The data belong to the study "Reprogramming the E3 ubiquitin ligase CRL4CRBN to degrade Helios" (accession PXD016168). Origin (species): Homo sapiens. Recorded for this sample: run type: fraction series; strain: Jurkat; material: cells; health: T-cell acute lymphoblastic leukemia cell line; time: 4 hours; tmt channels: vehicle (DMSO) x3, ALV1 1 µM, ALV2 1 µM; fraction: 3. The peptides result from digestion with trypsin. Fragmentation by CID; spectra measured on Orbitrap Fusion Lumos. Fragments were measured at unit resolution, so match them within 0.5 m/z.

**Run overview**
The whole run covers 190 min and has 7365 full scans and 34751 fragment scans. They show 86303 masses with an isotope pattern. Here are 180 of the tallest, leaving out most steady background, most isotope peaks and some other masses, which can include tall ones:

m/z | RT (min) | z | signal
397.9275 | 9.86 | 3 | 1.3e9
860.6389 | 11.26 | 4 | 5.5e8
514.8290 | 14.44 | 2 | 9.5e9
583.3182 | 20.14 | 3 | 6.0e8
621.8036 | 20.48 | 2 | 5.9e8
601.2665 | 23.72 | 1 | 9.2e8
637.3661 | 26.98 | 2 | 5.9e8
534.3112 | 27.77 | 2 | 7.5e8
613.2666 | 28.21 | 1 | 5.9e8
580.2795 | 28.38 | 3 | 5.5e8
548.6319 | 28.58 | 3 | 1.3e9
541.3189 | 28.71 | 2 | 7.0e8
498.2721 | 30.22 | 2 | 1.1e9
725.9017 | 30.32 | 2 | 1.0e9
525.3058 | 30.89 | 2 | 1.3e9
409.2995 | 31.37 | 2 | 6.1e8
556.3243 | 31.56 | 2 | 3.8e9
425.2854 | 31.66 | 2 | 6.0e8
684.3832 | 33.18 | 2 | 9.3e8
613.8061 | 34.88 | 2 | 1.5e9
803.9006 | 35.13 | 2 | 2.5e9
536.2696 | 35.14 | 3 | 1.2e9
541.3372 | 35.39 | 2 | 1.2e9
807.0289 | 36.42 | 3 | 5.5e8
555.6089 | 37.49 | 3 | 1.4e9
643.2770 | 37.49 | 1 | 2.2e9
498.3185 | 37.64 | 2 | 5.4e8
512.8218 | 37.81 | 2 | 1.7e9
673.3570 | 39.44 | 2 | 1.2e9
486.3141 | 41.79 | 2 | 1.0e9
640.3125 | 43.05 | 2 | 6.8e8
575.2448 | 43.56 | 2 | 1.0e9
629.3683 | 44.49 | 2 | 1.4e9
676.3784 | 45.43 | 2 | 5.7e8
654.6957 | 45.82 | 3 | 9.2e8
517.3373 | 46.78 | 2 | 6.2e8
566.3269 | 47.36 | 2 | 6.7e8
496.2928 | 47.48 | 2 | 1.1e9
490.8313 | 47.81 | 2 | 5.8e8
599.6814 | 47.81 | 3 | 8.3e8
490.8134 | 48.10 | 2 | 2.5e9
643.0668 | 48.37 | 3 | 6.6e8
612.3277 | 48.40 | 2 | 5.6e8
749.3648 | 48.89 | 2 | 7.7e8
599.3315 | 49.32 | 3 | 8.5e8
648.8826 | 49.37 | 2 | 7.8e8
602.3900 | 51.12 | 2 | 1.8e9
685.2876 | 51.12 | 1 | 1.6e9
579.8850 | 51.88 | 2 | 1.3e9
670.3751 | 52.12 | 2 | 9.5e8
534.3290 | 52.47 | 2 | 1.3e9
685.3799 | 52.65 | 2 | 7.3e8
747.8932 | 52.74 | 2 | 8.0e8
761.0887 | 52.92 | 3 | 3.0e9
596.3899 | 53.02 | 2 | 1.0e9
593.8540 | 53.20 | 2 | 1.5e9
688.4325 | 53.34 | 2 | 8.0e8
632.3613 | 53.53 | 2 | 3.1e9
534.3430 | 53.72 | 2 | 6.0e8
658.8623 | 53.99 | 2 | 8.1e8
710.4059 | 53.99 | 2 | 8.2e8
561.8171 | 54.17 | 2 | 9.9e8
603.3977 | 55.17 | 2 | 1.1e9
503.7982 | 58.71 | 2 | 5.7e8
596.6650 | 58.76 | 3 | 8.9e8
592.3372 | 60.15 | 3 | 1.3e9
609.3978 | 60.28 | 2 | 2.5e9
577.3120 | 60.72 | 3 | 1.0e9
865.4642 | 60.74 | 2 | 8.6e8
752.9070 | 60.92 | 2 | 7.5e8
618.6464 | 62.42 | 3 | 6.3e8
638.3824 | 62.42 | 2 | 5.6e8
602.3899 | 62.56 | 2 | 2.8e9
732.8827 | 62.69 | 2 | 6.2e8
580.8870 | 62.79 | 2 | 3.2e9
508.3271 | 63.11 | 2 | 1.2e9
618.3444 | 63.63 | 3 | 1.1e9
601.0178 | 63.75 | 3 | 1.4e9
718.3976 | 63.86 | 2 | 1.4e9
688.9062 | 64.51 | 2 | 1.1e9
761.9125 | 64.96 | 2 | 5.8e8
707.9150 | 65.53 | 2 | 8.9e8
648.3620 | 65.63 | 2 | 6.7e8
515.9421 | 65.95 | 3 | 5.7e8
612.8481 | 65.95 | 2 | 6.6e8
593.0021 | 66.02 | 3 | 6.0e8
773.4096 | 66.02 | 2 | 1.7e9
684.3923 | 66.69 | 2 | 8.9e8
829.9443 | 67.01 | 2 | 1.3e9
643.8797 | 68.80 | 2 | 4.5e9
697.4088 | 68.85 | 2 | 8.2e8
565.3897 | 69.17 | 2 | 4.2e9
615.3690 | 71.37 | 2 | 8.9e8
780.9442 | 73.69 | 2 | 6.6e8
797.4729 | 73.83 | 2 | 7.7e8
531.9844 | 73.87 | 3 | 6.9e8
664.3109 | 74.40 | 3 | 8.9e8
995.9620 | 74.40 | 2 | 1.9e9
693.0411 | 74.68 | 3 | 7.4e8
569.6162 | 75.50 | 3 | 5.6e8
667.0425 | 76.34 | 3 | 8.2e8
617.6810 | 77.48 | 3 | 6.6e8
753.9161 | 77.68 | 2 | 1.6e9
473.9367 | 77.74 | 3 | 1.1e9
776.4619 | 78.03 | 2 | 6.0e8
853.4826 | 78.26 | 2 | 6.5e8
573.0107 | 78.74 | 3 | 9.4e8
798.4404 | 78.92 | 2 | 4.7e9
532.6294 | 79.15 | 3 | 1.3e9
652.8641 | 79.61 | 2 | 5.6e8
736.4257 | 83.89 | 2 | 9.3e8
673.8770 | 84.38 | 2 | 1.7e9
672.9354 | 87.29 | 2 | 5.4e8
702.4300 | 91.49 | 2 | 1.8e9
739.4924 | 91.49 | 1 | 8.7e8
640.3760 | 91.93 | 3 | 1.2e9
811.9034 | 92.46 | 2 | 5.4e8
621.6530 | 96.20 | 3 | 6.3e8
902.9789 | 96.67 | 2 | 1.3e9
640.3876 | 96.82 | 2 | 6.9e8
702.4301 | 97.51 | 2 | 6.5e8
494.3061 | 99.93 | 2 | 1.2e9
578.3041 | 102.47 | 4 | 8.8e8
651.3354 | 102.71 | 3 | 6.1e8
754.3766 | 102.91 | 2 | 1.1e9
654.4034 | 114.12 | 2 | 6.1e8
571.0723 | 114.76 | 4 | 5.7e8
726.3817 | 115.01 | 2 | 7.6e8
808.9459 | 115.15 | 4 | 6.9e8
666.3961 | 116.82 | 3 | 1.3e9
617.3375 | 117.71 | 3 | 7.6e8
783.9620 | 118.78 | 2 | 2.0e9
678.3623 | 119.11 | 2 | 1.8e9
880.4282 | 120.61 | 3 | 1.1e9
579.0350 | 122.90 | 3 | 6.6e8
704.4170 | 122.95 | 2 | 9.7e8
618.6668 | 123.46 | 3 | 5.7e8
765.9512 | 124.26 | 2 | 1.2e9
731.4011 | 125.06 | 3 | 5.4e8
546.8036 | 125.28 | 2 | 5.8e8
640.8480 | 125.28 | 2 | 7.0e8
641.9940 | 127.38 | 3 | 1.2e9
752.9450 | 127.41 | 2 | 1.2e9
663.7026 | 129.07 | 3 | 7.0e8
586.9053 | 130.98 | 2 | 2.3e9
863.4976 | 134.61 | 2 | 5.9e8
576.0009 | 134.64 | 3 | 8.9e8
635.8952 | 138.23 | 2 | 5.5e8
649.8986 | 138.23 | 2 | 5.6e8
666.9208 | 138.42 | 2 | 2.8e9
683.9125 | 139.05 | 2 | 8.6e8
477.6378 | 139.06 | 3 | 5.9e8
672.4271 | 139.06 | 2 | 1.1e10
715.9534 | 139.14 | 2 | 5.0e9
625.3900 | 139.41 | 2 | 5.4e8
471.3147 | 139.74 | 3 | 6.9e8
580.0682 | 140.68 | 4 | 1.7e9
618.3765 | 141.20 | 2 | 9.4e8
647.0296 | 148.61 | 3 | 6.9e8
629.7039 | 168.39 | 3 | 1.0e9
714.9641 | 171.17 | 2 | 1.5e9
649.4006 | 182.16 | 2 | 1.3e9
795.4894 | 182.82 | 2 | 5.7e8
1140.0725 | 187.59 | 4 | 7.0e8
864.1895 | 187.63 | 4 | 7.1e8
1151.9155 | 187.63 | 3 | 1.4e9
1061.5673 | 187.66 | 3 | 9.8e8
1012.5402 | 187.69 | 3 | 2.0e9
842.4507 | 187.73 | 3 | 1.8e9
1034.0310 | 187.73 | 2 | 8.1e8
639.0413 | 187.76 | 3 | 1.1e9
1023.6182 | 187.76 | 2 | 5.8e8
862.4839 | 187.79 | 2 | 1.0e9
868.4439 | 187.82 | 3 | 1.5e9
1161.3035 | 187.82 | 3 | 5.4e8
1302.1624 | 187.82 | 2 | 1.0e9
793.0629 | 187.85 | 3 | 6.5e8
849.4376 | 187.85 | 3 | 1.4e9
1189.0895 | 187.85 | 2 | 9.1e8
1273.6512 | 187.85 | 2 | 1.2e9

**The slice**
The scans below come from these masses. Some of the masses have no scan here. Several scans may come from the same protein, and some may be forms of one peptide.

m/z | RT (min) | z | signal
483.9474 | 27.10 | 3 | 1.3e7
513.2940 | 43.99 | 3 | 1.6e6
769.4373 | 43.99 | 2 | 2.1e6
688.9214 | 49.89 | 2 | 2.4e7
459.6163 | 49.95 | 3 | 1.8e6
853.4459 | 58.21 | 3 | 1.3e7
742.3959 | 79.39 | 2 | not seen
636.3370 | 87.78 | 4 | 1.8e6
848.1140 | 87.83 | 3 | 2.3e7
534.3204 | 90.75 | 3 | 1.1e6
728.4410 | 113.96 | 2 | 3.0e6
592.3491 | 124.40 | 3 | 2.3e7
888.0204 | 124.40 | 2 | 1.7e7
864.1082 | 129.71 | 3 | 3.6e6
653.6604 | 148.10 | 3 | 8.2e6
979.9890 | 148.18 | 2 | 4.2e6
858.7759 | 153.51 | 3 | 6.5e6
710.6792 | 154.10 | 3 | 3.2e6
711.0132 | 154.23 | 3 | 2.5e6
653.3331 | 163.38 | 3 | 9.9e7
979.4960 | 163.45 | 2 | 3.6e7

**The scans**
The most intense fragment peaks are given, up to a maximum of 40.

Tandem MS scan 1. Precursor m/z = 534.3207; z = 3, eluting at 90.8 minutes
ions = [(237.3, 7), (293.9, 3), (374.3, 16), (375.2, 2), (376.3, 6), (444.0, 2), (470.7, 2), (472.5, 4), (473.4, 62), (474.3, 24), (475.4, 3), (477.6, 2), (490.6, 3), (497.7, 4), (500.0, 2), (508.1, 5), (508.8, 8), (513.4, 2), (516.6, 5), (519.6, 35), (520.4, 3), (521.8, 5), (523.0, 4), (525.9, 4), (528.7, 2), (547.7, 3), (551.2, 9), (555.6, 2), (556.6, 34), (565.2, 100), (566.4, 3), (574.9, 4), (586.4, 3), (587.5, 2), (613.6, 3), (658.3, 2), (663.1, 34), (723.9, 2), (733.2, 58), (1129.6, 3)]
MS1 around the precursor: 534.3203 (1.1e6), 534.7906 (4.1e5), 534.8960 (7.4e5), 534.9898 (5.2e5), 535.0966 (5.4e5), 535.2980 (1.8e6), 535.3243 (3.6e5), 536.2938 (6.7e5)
Match: K[TMT6plex]WNLDELPK[TMT6plex] (possible)
Peak identities:
565.2: b7^2
473.4: y2
474.3: y2 iso1
237.3: y2^2
376.3: y1
472.5: y6^2
586.4: y3
293.9: y3^2
444.0: b5^2

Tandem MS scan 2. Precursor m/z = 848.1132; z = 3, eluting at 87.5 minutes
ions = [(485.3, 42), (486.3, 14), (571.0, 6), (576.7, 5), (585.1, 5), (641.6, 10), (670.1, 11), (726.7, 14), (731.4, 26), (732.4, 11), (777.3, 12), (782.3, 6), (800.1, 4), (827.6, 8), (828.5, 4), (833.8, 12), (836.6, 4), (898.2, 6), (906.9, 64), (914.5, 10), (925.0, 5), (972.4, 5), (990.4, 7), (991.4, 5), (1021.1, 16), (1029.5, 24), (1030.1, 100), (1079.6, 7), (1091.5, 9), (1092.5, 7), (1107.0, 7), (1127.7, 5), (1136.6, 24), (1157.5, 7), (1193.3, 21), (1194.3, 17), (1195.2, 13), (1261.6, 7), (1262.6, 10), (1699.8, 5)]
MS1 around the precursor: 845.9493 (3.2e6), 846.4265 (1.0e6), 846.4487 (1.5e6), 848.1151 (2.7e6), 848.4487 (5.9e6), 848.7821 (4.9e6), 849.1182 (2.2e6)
Match: [TMT6plex]-TQTQRPNLIGLTSGDMDVNPR (confident)
Peak identities:
906.9: b15^2
485.3: y4
731.4: y6
1029.5: b17^2
486.3: y4 iso1
726.7: b11^2
777.3: b12^2
732.4: y6 iso1
670.1: b10^2
641.6: b9^2
1091.5: y10
1261.6: y12
990.4: y9
1092.5: y10 iso1
1079.6: b18^2
972.4: y9-H2O
585.1: b8^2
991.4: y9 iso1

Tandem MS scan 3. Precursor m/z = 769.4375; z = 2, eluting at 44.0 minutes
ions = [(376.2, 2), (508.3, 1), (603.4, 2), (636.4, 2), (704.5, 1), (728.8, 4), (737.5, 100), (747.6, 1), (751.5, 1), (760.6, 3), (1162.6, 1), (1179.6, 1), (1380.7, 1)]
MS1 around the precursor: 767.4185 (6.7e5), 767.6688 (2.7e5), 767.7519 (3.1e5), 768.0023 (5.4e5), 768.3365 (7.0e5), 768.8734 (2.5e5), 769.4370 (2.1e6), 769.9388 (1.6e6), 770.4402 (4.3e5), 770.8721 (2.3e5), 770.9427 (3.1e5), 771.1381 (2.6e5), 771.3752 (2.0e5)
Match: [TMT6plex]-ESQM[Oxidation]LTNLK[TMT6plex] (probable)
Peak identities:
760.6: p-H2O^2
376.2: y1
603.4: y3
1179.6: y8

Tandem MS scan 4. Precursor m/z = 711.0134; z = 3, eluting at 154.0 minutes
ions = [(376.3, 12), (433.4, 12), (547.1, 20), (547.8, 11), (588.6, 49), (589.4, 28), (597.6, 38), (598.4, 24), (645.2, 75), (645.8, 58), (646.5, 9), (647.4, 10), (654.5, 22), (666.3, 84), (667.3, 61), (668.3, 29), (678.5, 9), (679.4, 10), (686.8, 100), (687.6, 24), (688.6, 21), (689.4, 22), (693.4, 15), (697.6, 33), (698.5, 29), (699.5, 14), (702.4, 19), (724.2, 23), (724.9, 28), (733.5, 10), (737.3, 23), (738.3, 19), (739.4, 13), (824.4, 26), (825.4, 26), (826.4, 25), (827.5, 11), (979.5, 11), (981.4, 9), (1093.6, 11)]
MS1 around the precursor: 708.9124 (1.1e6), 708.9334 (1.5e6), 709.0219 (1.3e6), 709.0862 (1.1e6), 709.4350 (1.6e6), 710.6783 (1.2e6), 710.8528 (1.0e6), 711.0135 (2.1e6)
Match: [TMT6plex]-YPGADMDITLSAPSFC[Carbamidomethyl]R as its M+1 isotope (probable)
Peak identities:
666.3: y5
645.2: b10-H2O^2
588.6: b9-H2O^2
597.6: b9^2
697.6: b11^2
825.4: b14^2
824.4: y7
737.3: y6
547.1: b8^2 or b3
979.5: b7

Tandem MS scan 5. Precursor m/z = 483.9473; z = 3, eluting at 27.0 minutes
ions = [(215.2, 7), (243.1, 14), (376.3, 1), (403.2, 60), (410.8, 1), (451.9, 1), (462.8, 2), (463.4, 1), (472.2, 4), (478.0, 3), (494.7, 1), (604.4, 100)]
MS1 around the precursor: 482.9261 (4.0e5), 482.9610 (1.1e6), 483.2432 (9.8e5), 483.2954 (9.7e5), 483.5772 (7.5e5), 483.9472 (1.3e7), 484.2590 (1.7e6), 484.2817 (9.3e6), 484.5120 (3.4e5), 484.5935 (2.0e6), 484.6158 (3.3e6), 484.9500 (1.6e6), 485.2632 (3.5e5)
Match: IEPADAHVLQK[TMT6plex] (likely)
Peak identities:
604.4: y9^2
403.2: y9^3
243.1: b2
215.2: a2
478.0: p-H2O^3
462.8: y6^2
376.3: y1

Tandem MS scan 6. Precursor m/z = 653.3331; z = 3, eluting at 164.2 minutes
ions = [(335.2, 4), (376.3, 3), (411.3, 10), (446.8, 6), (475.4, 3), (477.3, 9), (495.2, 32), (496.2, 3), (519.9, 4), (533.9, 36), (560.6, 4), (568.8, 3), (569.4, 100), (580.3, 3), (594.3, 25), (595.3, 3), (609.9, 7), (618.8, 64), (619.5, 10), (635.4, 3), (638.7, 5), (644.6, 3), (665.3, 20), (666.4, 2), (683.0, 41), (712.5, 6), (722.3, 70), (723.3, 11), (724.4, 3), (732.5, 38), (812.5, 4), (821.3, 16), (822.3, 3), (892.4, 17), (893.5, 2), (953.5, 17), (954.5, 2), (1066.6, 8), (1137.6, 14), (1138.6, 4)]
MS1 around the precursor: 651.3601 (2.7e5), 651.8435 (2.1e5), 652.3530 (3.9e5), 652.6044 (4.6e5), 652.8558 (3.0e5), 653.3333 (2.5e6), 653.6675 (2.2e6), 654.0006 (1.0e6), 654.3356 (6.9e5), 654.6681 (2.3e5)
Match: [TMT6plex]-LAYFNDIAVGAVC[Carbamidomethyl]C[Carbamidomethyl]R (confident)
Peak identities:
569.4: b8^2
722.3: y6
618.8: b9^2
683.0: b11^2
732.5: b12^2
533.9: b7^2
495.2: y3
594.3: y4
665.3: y5
892.4: y8
953.5: b6
821.3: y7
1137.6: b8
723.3: y6 iso1
411.3: y7^2
477.3: b6^2 or y3-H2O
1066.6: b7
446.8: y8^2
335.2: y2
1138.6: b8 iso1
812.5: b13^2
595.3: y4 iso1
822.3: y7 iso1
496.2: y3 iso1
954.5: b6 iso1
666.4: y5 iso1
893.5: y8 iso1

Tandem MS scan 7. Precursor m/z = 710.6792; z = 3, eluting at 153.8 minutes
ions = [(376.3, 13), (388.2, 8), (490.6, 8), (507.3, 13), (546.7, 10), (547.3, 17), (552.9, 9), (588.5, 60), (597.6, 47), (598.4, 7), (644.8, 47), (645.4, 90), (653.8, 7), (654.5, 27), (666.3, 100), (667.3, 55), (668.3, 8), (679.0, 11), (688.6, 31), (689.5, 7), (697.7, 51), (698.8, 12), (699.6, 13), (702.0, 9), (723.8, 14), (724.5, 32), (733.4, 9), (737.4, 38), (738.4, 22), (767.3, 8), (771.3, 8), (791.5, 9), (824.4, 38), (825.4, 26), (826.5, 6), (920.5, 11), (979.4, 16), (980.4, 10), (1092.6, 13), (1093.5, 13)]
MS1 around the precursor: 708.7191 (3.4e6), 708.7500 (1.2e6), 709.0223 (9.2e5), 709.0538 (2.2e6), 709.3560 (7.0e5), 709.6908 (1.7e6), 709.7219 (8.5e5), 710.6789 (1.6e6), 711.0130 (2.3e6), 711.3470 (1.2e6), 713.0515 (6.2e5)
Match: [TMT6plex]-YPGADMDITLSAPSFC[Carbamidomethyl]R (confident)
Peak identities:
666.3: y5
588.5: b9-H2O^2
667.3: y5 iso1
697.7: b11^2
597.6: b9^2
644.8: b10-H2O^2
737.4: y6
824.4: y7
688.6: b11-H2O^2
825.4: y7 iso1
738.4: y6 iso1
547.3: b3
979.4: b7
723.8: b12-H2O^2
699.6: y12^2
1092.6: b8
920.5: y8-NH3
546.7: b8^2
980.4: b7 iso1
733.4: b5
653.8: b10^2

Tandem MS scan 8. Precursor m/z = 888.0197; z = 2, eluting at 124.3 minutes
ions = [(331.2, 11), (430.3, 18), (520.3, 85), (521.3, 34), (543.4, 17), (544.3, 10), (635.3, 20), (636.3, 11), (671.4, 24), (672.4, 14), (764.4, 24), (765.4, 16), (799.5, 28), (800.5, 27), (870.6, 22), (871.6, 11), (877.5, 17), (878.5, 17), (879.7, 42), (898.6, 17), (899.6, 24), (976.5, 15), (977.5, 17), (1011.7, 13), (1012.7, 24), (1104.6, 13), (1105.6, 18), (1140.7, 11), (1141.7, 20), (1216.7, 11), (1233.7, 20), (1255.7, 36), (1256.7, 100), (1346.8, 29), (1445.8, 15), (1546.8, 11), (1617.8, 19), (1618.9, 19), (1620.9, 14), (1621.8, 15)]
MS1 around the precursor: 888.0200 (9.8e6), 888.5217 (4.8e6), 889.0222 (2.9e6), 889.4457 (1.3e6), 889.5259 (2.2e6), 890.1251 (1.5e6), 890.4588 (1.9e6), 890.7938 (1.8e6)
Match: [TMT6plex]-TVLQQVIEDGSK[TMT6plex] (confident)
Peak identities:
520.3: y3
1255.7: b9
521.3: y3 iso1
799.5: b5
764.4: y5
671.4: b4
870.6: a6
635.3: y4
430.3: b2
543.4: b3
877.5: y6
898.6: b6
976.5: y7
1104.6: y8
1011.7: b7
331.2: b1
1140.7: b8

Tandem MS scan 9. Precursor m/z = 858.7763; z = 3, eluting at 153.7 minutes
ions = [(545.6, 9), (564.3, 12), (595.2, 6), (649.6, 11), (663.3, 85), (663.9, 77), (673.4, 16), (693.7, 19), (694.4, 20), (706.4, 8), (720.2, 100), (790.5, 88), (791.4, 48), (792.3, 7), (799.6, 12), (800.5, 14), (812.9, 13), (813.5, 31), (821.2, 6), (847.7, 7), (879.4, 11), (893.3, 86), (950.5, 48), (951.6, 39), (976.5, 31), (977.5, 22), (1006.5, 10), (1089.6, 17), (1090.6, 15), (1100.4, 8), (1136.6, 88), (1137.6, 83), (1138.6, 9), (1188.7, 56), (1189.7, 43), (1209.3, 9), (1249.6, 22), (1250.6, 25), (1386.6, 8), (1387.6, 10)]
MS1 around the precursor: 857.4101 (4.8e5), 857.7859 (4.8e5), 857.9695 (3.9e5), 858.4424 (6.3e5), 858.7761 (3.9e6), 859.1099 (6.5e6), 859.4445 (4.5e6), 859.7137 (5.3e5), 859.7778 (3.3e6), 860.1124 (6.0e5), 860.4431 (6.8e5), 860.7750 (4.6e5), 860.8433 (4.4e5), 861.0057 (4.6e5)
Match: [TMT6plex]-AIGSDTSDIVHIWC[Carbamidomethyl]PEGMK[TMT6plex] (confident)
Peak identities:
720.2: b12^2
790.5: y5
1136.6: y7
893.3: b14^2
663.3: b11^2
1188.7: b10
791.4: y5 iso1
950.5: y6
1189.7: b10 iso1
976.5: b8
1249.6: y8
977.5: b8 iso1
693.7: y9^2
1089.6: b9
673.4: b5
1090.6: b9 iso1
812.9: b13^2
564.3: y3
1006.5: b16^2
545.6: b9^2
1386.6: y9
1100.4: b18^2

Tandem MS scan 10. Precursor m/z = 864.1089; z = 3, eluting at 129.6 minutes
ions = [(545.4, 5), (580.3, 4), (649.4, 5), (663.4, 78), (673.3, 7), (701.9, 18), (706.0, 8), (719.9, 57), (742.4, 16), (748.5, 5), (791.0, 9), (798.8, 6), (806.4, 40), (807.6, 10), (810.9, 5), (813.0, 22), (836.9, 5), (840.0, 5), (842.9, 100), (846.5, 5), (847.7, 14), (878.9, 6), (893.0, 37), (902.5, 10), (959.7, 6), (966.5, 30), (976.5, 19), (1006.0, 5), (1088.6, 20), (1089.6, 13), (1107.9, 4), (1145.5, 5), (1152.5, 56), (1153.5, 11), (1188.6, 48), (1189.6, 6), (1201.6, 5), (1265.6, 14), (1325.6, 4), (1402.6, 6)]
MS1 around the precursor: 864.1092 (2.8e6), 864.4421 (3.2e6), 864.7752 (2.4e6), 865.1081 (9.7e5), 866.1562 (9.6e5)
Against scan 9, this peptide measures about 16.00 Da heavier. The peaks in common include that scan's b8, b9^2, b10, b11^2, b12^2, b13^2, b14^2 and b16^2. Moved by the same mass, divided by the ion's charge: scan 9's b18^2 to 1107.9, y3 to 580.3, y5 to 806.4, y6 to 966.5, y7 to 1152.5.
Match: [TMT6plex]-AIGSDTSDIVHIWC[Carbamidomethyl]PEGM[Oxidation]K[TMT6plex] (confident)
Peak identities:
663.4: b11^2
719.9: b12^2
1152.5: y7
1188.6: b10
806.4: y5
893.0: b14^2
966.5: y6
813.0: b13^2
976.5: b8
701.9: y9^2
742.4: y10-H2O^2
1265.6: y8
1153.5: y7 iso1
673.3: b5
959.7: y14^2
1189.6: b10 iso1
1402.6: y9
545.4: b9^2
1145.5: y18^2
1006.0: b16^2
1107.9: b18^2
1325.6: b11
580.3: y3

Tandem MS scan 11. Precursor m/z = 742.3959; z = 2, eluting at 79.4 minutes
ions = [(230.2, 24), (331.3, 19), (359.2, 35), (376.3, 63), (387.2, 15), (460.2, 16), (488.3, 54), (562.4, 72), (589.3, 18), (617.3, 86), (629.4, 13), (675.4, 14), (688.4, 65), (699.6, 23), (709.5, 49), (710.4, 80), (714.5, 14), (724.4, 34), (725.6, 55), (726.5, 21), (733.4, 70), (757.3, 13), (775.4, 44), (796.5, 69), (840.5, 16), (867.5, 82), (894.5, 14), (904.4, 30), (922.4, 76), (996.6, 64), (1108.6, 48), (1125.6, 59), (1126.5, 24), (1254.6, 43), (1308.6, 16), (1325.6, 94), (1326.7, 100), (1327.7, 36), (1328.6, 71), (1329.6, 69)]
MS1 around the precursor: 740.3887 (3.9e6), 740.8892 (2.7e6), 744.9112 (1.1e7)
Match: [TMT6plex]-EEEASFWK[TMT6plex] (confident)
Peak identities:
617.3: b3
867.5: y5
922.4: b6
562.4: y2
733.4: p-H2O^2
796.5: y4
688.4: b4
996.6: y6
376.3: y1
1125.6: y7
488.3: b2
709.5: y3
1108.6: b7
775.4: b5
359.2: b1
904.4: b6-H2O
1126.5: y7 iso1
331.3: a1
589.3: a3
460.2: a2
894.5: a6
757.3: b5-H2O

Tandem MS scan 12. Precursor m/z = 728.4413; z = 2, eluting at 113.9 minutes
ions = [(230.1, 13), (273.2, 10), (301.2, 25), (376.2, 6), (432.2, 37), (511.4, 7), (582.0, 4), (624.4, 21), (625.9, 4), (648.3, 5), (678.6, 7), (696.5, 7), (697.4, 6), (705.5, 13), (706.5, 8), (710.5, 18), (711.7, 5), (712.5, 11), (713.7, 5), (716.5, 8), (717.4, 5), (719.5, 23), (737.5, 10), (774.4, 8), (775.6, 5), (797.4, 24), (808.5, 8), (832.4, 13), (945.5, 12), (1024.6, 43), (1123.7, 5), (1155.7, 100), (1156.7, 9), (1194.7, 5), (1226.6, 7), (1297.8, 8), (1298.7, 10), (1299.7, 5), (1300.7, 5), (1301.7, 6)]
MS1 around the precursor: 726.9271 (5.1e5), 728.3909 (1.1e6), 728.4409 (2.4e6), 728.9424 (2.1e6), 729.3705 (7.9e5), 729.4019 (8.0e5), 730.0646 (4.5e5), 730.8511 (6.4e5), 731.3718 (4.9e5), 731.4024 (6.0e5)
Match: [TMT6plex]-APILIATDVASR (confident)
Peak identities:
1155.7: y11
1024.6: b8
432.2: y4
301.2: b1
624.4: b4
832.4: y8
945.5: y9
273.2: a1
737.5: b5
1156.7: y11 iso1
808.5: b6
511.4: b3
648.3: y6
1194.7: b10
1123.7: b9

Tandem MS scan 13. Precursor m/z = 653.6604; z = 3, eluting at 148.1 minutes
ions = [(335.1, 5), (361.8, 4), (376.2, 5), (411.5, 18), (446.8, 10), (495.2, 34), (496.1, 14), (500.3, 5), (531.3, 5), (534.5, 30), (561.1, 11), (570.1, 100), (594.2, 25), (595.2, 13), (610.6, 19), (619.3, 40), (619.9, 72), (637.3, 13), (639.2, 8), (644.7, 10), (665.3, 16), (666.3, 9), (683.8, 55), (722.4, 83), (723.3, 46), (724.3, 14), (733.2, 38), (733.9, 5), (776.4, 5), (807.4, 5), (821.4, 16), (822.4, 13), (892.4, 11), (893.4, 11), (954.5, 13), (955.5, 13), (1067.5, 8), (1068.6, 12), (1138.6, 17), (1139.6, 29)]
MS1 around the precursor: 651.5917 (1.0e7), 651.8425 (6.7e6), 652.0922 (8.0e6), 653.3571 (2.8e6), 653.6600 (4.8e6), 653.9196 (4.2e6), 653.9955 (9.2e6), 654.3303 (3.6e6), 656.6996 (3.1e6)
Relative to scan 6, the neutral mass is about 0.98 Da heavier. Recurring here: that scan's y3, y4, y5, y6, y7, y7^2, y8 and y8^2.
Match: [TMT6plex]-LAYFN[Deamidated]DIAVGAVC[Carbamidomethyl]C[Carbamidomethyl]R (probable)
Peak identities:
570.1: b8^2
722.4: y6
683.8: b11^2
723.3: y6 iso1
619.3: b9^2
733.2: b12^2
495.2: y3
534.5: b7^2
594.2: y4
610.6: b9-H2O^2
411.5: y7^2
1138.6: b8
821.4: y7
665.3: y5
496.1: y3 iso1
954.5: b6
561.1: y10^2 or b8-H2O^2
892.4: y8
446.8: y8^2
666.3: y5 iso1
1067.5: b7
335.1: y2
361.8: y6^2

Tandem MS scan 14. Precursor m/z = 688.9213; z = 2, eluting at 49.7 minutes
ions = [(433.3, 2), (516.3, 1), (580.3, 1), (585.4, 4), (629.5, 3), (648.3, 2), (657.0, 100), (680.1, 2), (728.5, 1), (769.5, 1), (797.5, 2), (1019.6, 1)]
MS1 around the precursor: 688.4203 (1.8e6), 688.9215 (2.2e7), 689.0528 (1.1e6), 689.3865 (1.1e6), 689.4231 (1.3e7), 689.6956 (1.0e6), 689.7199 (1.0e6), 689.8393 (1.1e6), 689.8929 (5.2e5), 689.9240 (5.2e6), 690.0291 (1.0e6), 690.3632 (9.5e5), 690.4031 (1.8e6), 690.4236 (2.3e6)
Match: [TMT6plex]-QNLVIM[Oxidation]GK[TMT6plex] (probable)
Peak identities:
585.4: b3
680.1: p-H2O^2
797.5: b5
433.3: y2
580.3: y3

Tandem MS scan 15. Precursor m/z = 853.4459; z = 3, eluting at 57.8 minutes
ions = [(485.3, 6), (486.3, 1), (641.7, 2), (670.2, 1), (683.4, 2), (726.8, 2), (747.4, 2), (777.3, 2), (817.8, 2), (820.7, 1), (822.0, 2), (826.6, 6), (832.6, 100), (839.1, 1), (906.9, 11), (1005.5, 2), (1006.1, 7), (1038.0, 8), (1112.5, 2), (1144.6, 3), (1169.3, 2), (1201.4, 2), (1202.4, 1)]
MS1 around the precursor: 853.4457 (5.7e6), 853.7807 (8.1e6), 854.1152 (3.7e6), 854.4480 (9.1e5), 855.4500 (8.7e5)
Relative to scan 2, this peptide measures about 16.00 Da heavier. The peaks in common include that scan's b11^2, b12^2, b15^2 and y4. Shifted by that mass, divided by the ion's charge: that scan's b17^2 to 1038.0, y6 to 747.4.
Match: [TMT6plex]-TQTQRPNLIGLTSGDM[Oxidation]DVNPR (probable)
Peak identities:
906.9: b15^2
1038.0: b17^2
826.6: b5-H2O
485.3: y4
1144.6: b19^2
726.8: b11^2
747.4: y6
777.3: b12^2
486.3: y4 iso1

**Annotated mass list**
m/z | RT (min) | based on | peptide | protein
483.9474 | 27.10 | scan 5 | IEPADAHVLQK[TMT6plex] (uncertain) | NAA50, if the peptide is right
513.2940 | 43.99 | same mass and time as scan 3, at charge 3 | [TMT6plex]-ESQM[Oxidation]LTNLK[TMT6plex] | CENPU
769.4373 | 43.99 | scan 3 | [TMT6plex]-ESQM[Oxidation]LTNLK[TMT6plex] | CENPU
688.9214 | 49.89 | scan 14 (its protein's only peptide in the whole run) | [TMT6plex]-QNLVIM[Oxidation]GK[TMT6plex] | DHFR (rests on one peptide)
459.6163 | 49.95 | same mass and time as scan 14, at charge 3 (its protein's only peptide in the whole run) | [TMT6plex]-QNLVIM[Oxidation]GK[TMT6plex] | DHFR (rests on one peptide)
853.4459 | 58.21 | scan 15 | [TMT6plex]-TQTQRPNLIGLTSGDM[Oxidation]DVNPR | RBM27
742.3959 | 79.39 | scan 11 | [TMT6plex]-EEEASFWK[TMT6plex] | C1orf198
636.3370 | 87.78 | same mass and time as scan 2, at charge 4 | [TMT6plex]-TQTQRPNLIGLTSGDMDVNPR | RBM27
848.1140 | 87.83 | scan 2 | [TMT6plex]-TQTQRPNLIGLTSGDMDVNPR | RBM27
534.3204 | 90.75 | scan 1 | K[TMT6plex]WNLDELPK[TMT6plex] (uncertain) | DDX5, if the peptide is right
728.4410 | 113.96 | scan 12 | [TMT6plex]-APILIATDVASR | DDX5 (or a close relative)
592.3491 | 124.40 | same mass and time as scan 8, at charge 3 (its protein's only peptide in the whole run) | [TMT6plex]-TVLQQVIEDGSK[TMT6plex] | RARS2 (rests on one peptide)
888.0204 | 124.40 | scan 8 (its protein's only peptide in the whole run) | [TMT6plex]-TVLQQVIEDGSK[TMT6plex] | RARS2 (rests on one peptide)
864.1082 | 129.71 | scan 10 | [TMT6plex]-AIGSDTSDIVHIWC[Carbamidomethyl]PEGM[Oxidation]K[TMT6plex] | CENPU
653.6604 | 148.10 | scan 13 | [TMT6plex]-LAYFN[Deamidated]DIAVGAVC[Carbamidomethyl]C[Carbamidomethyl]R | NAA50
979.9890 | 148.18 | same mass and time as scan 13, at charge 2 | [TMT6plex]-LAYFN[Deamidated]DIAVGAVC[Carbamidomethyl]C[Carbamidomethyl]R | NAA50
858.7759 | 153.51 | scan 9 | [TMT6plex]-AIGSDTSDIVHIWC[Carbamidomethyl]PEGMK[TMT6plex] | CENPU
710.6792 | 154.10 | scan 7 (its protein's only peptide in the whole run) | [TMT6plex]-YPGADMDITLSAPSFC[Carbamidomethyl]R | DEPDC1B (rests on one peptide)
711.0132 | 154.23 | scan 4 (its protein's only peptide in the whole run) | [TMT6plex]-YPGADMDITLSAPSFC[Carbamidomethyl]R as its M+1 isotope | DEPDC1B (rests on one peptide)
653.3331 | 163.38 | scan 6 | [TMT6plex]-LAYFNDIAVGAVC[Carbamidomethyl]C[Carbamidomethyl]R | NAA50
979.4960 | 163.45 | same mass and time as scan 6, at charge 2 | [TMT6plex]-LAYFNDIAVGAVC[Carbamidomethyl]C[Carbamidomethyl]R | NAA50

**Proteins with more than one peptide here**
- Scans 3, 9 and 10: 2 peptides of Centromere protein U (CENPU, Q71F23). These scans cover residues 226-244 and 295-303 of its 418 residues.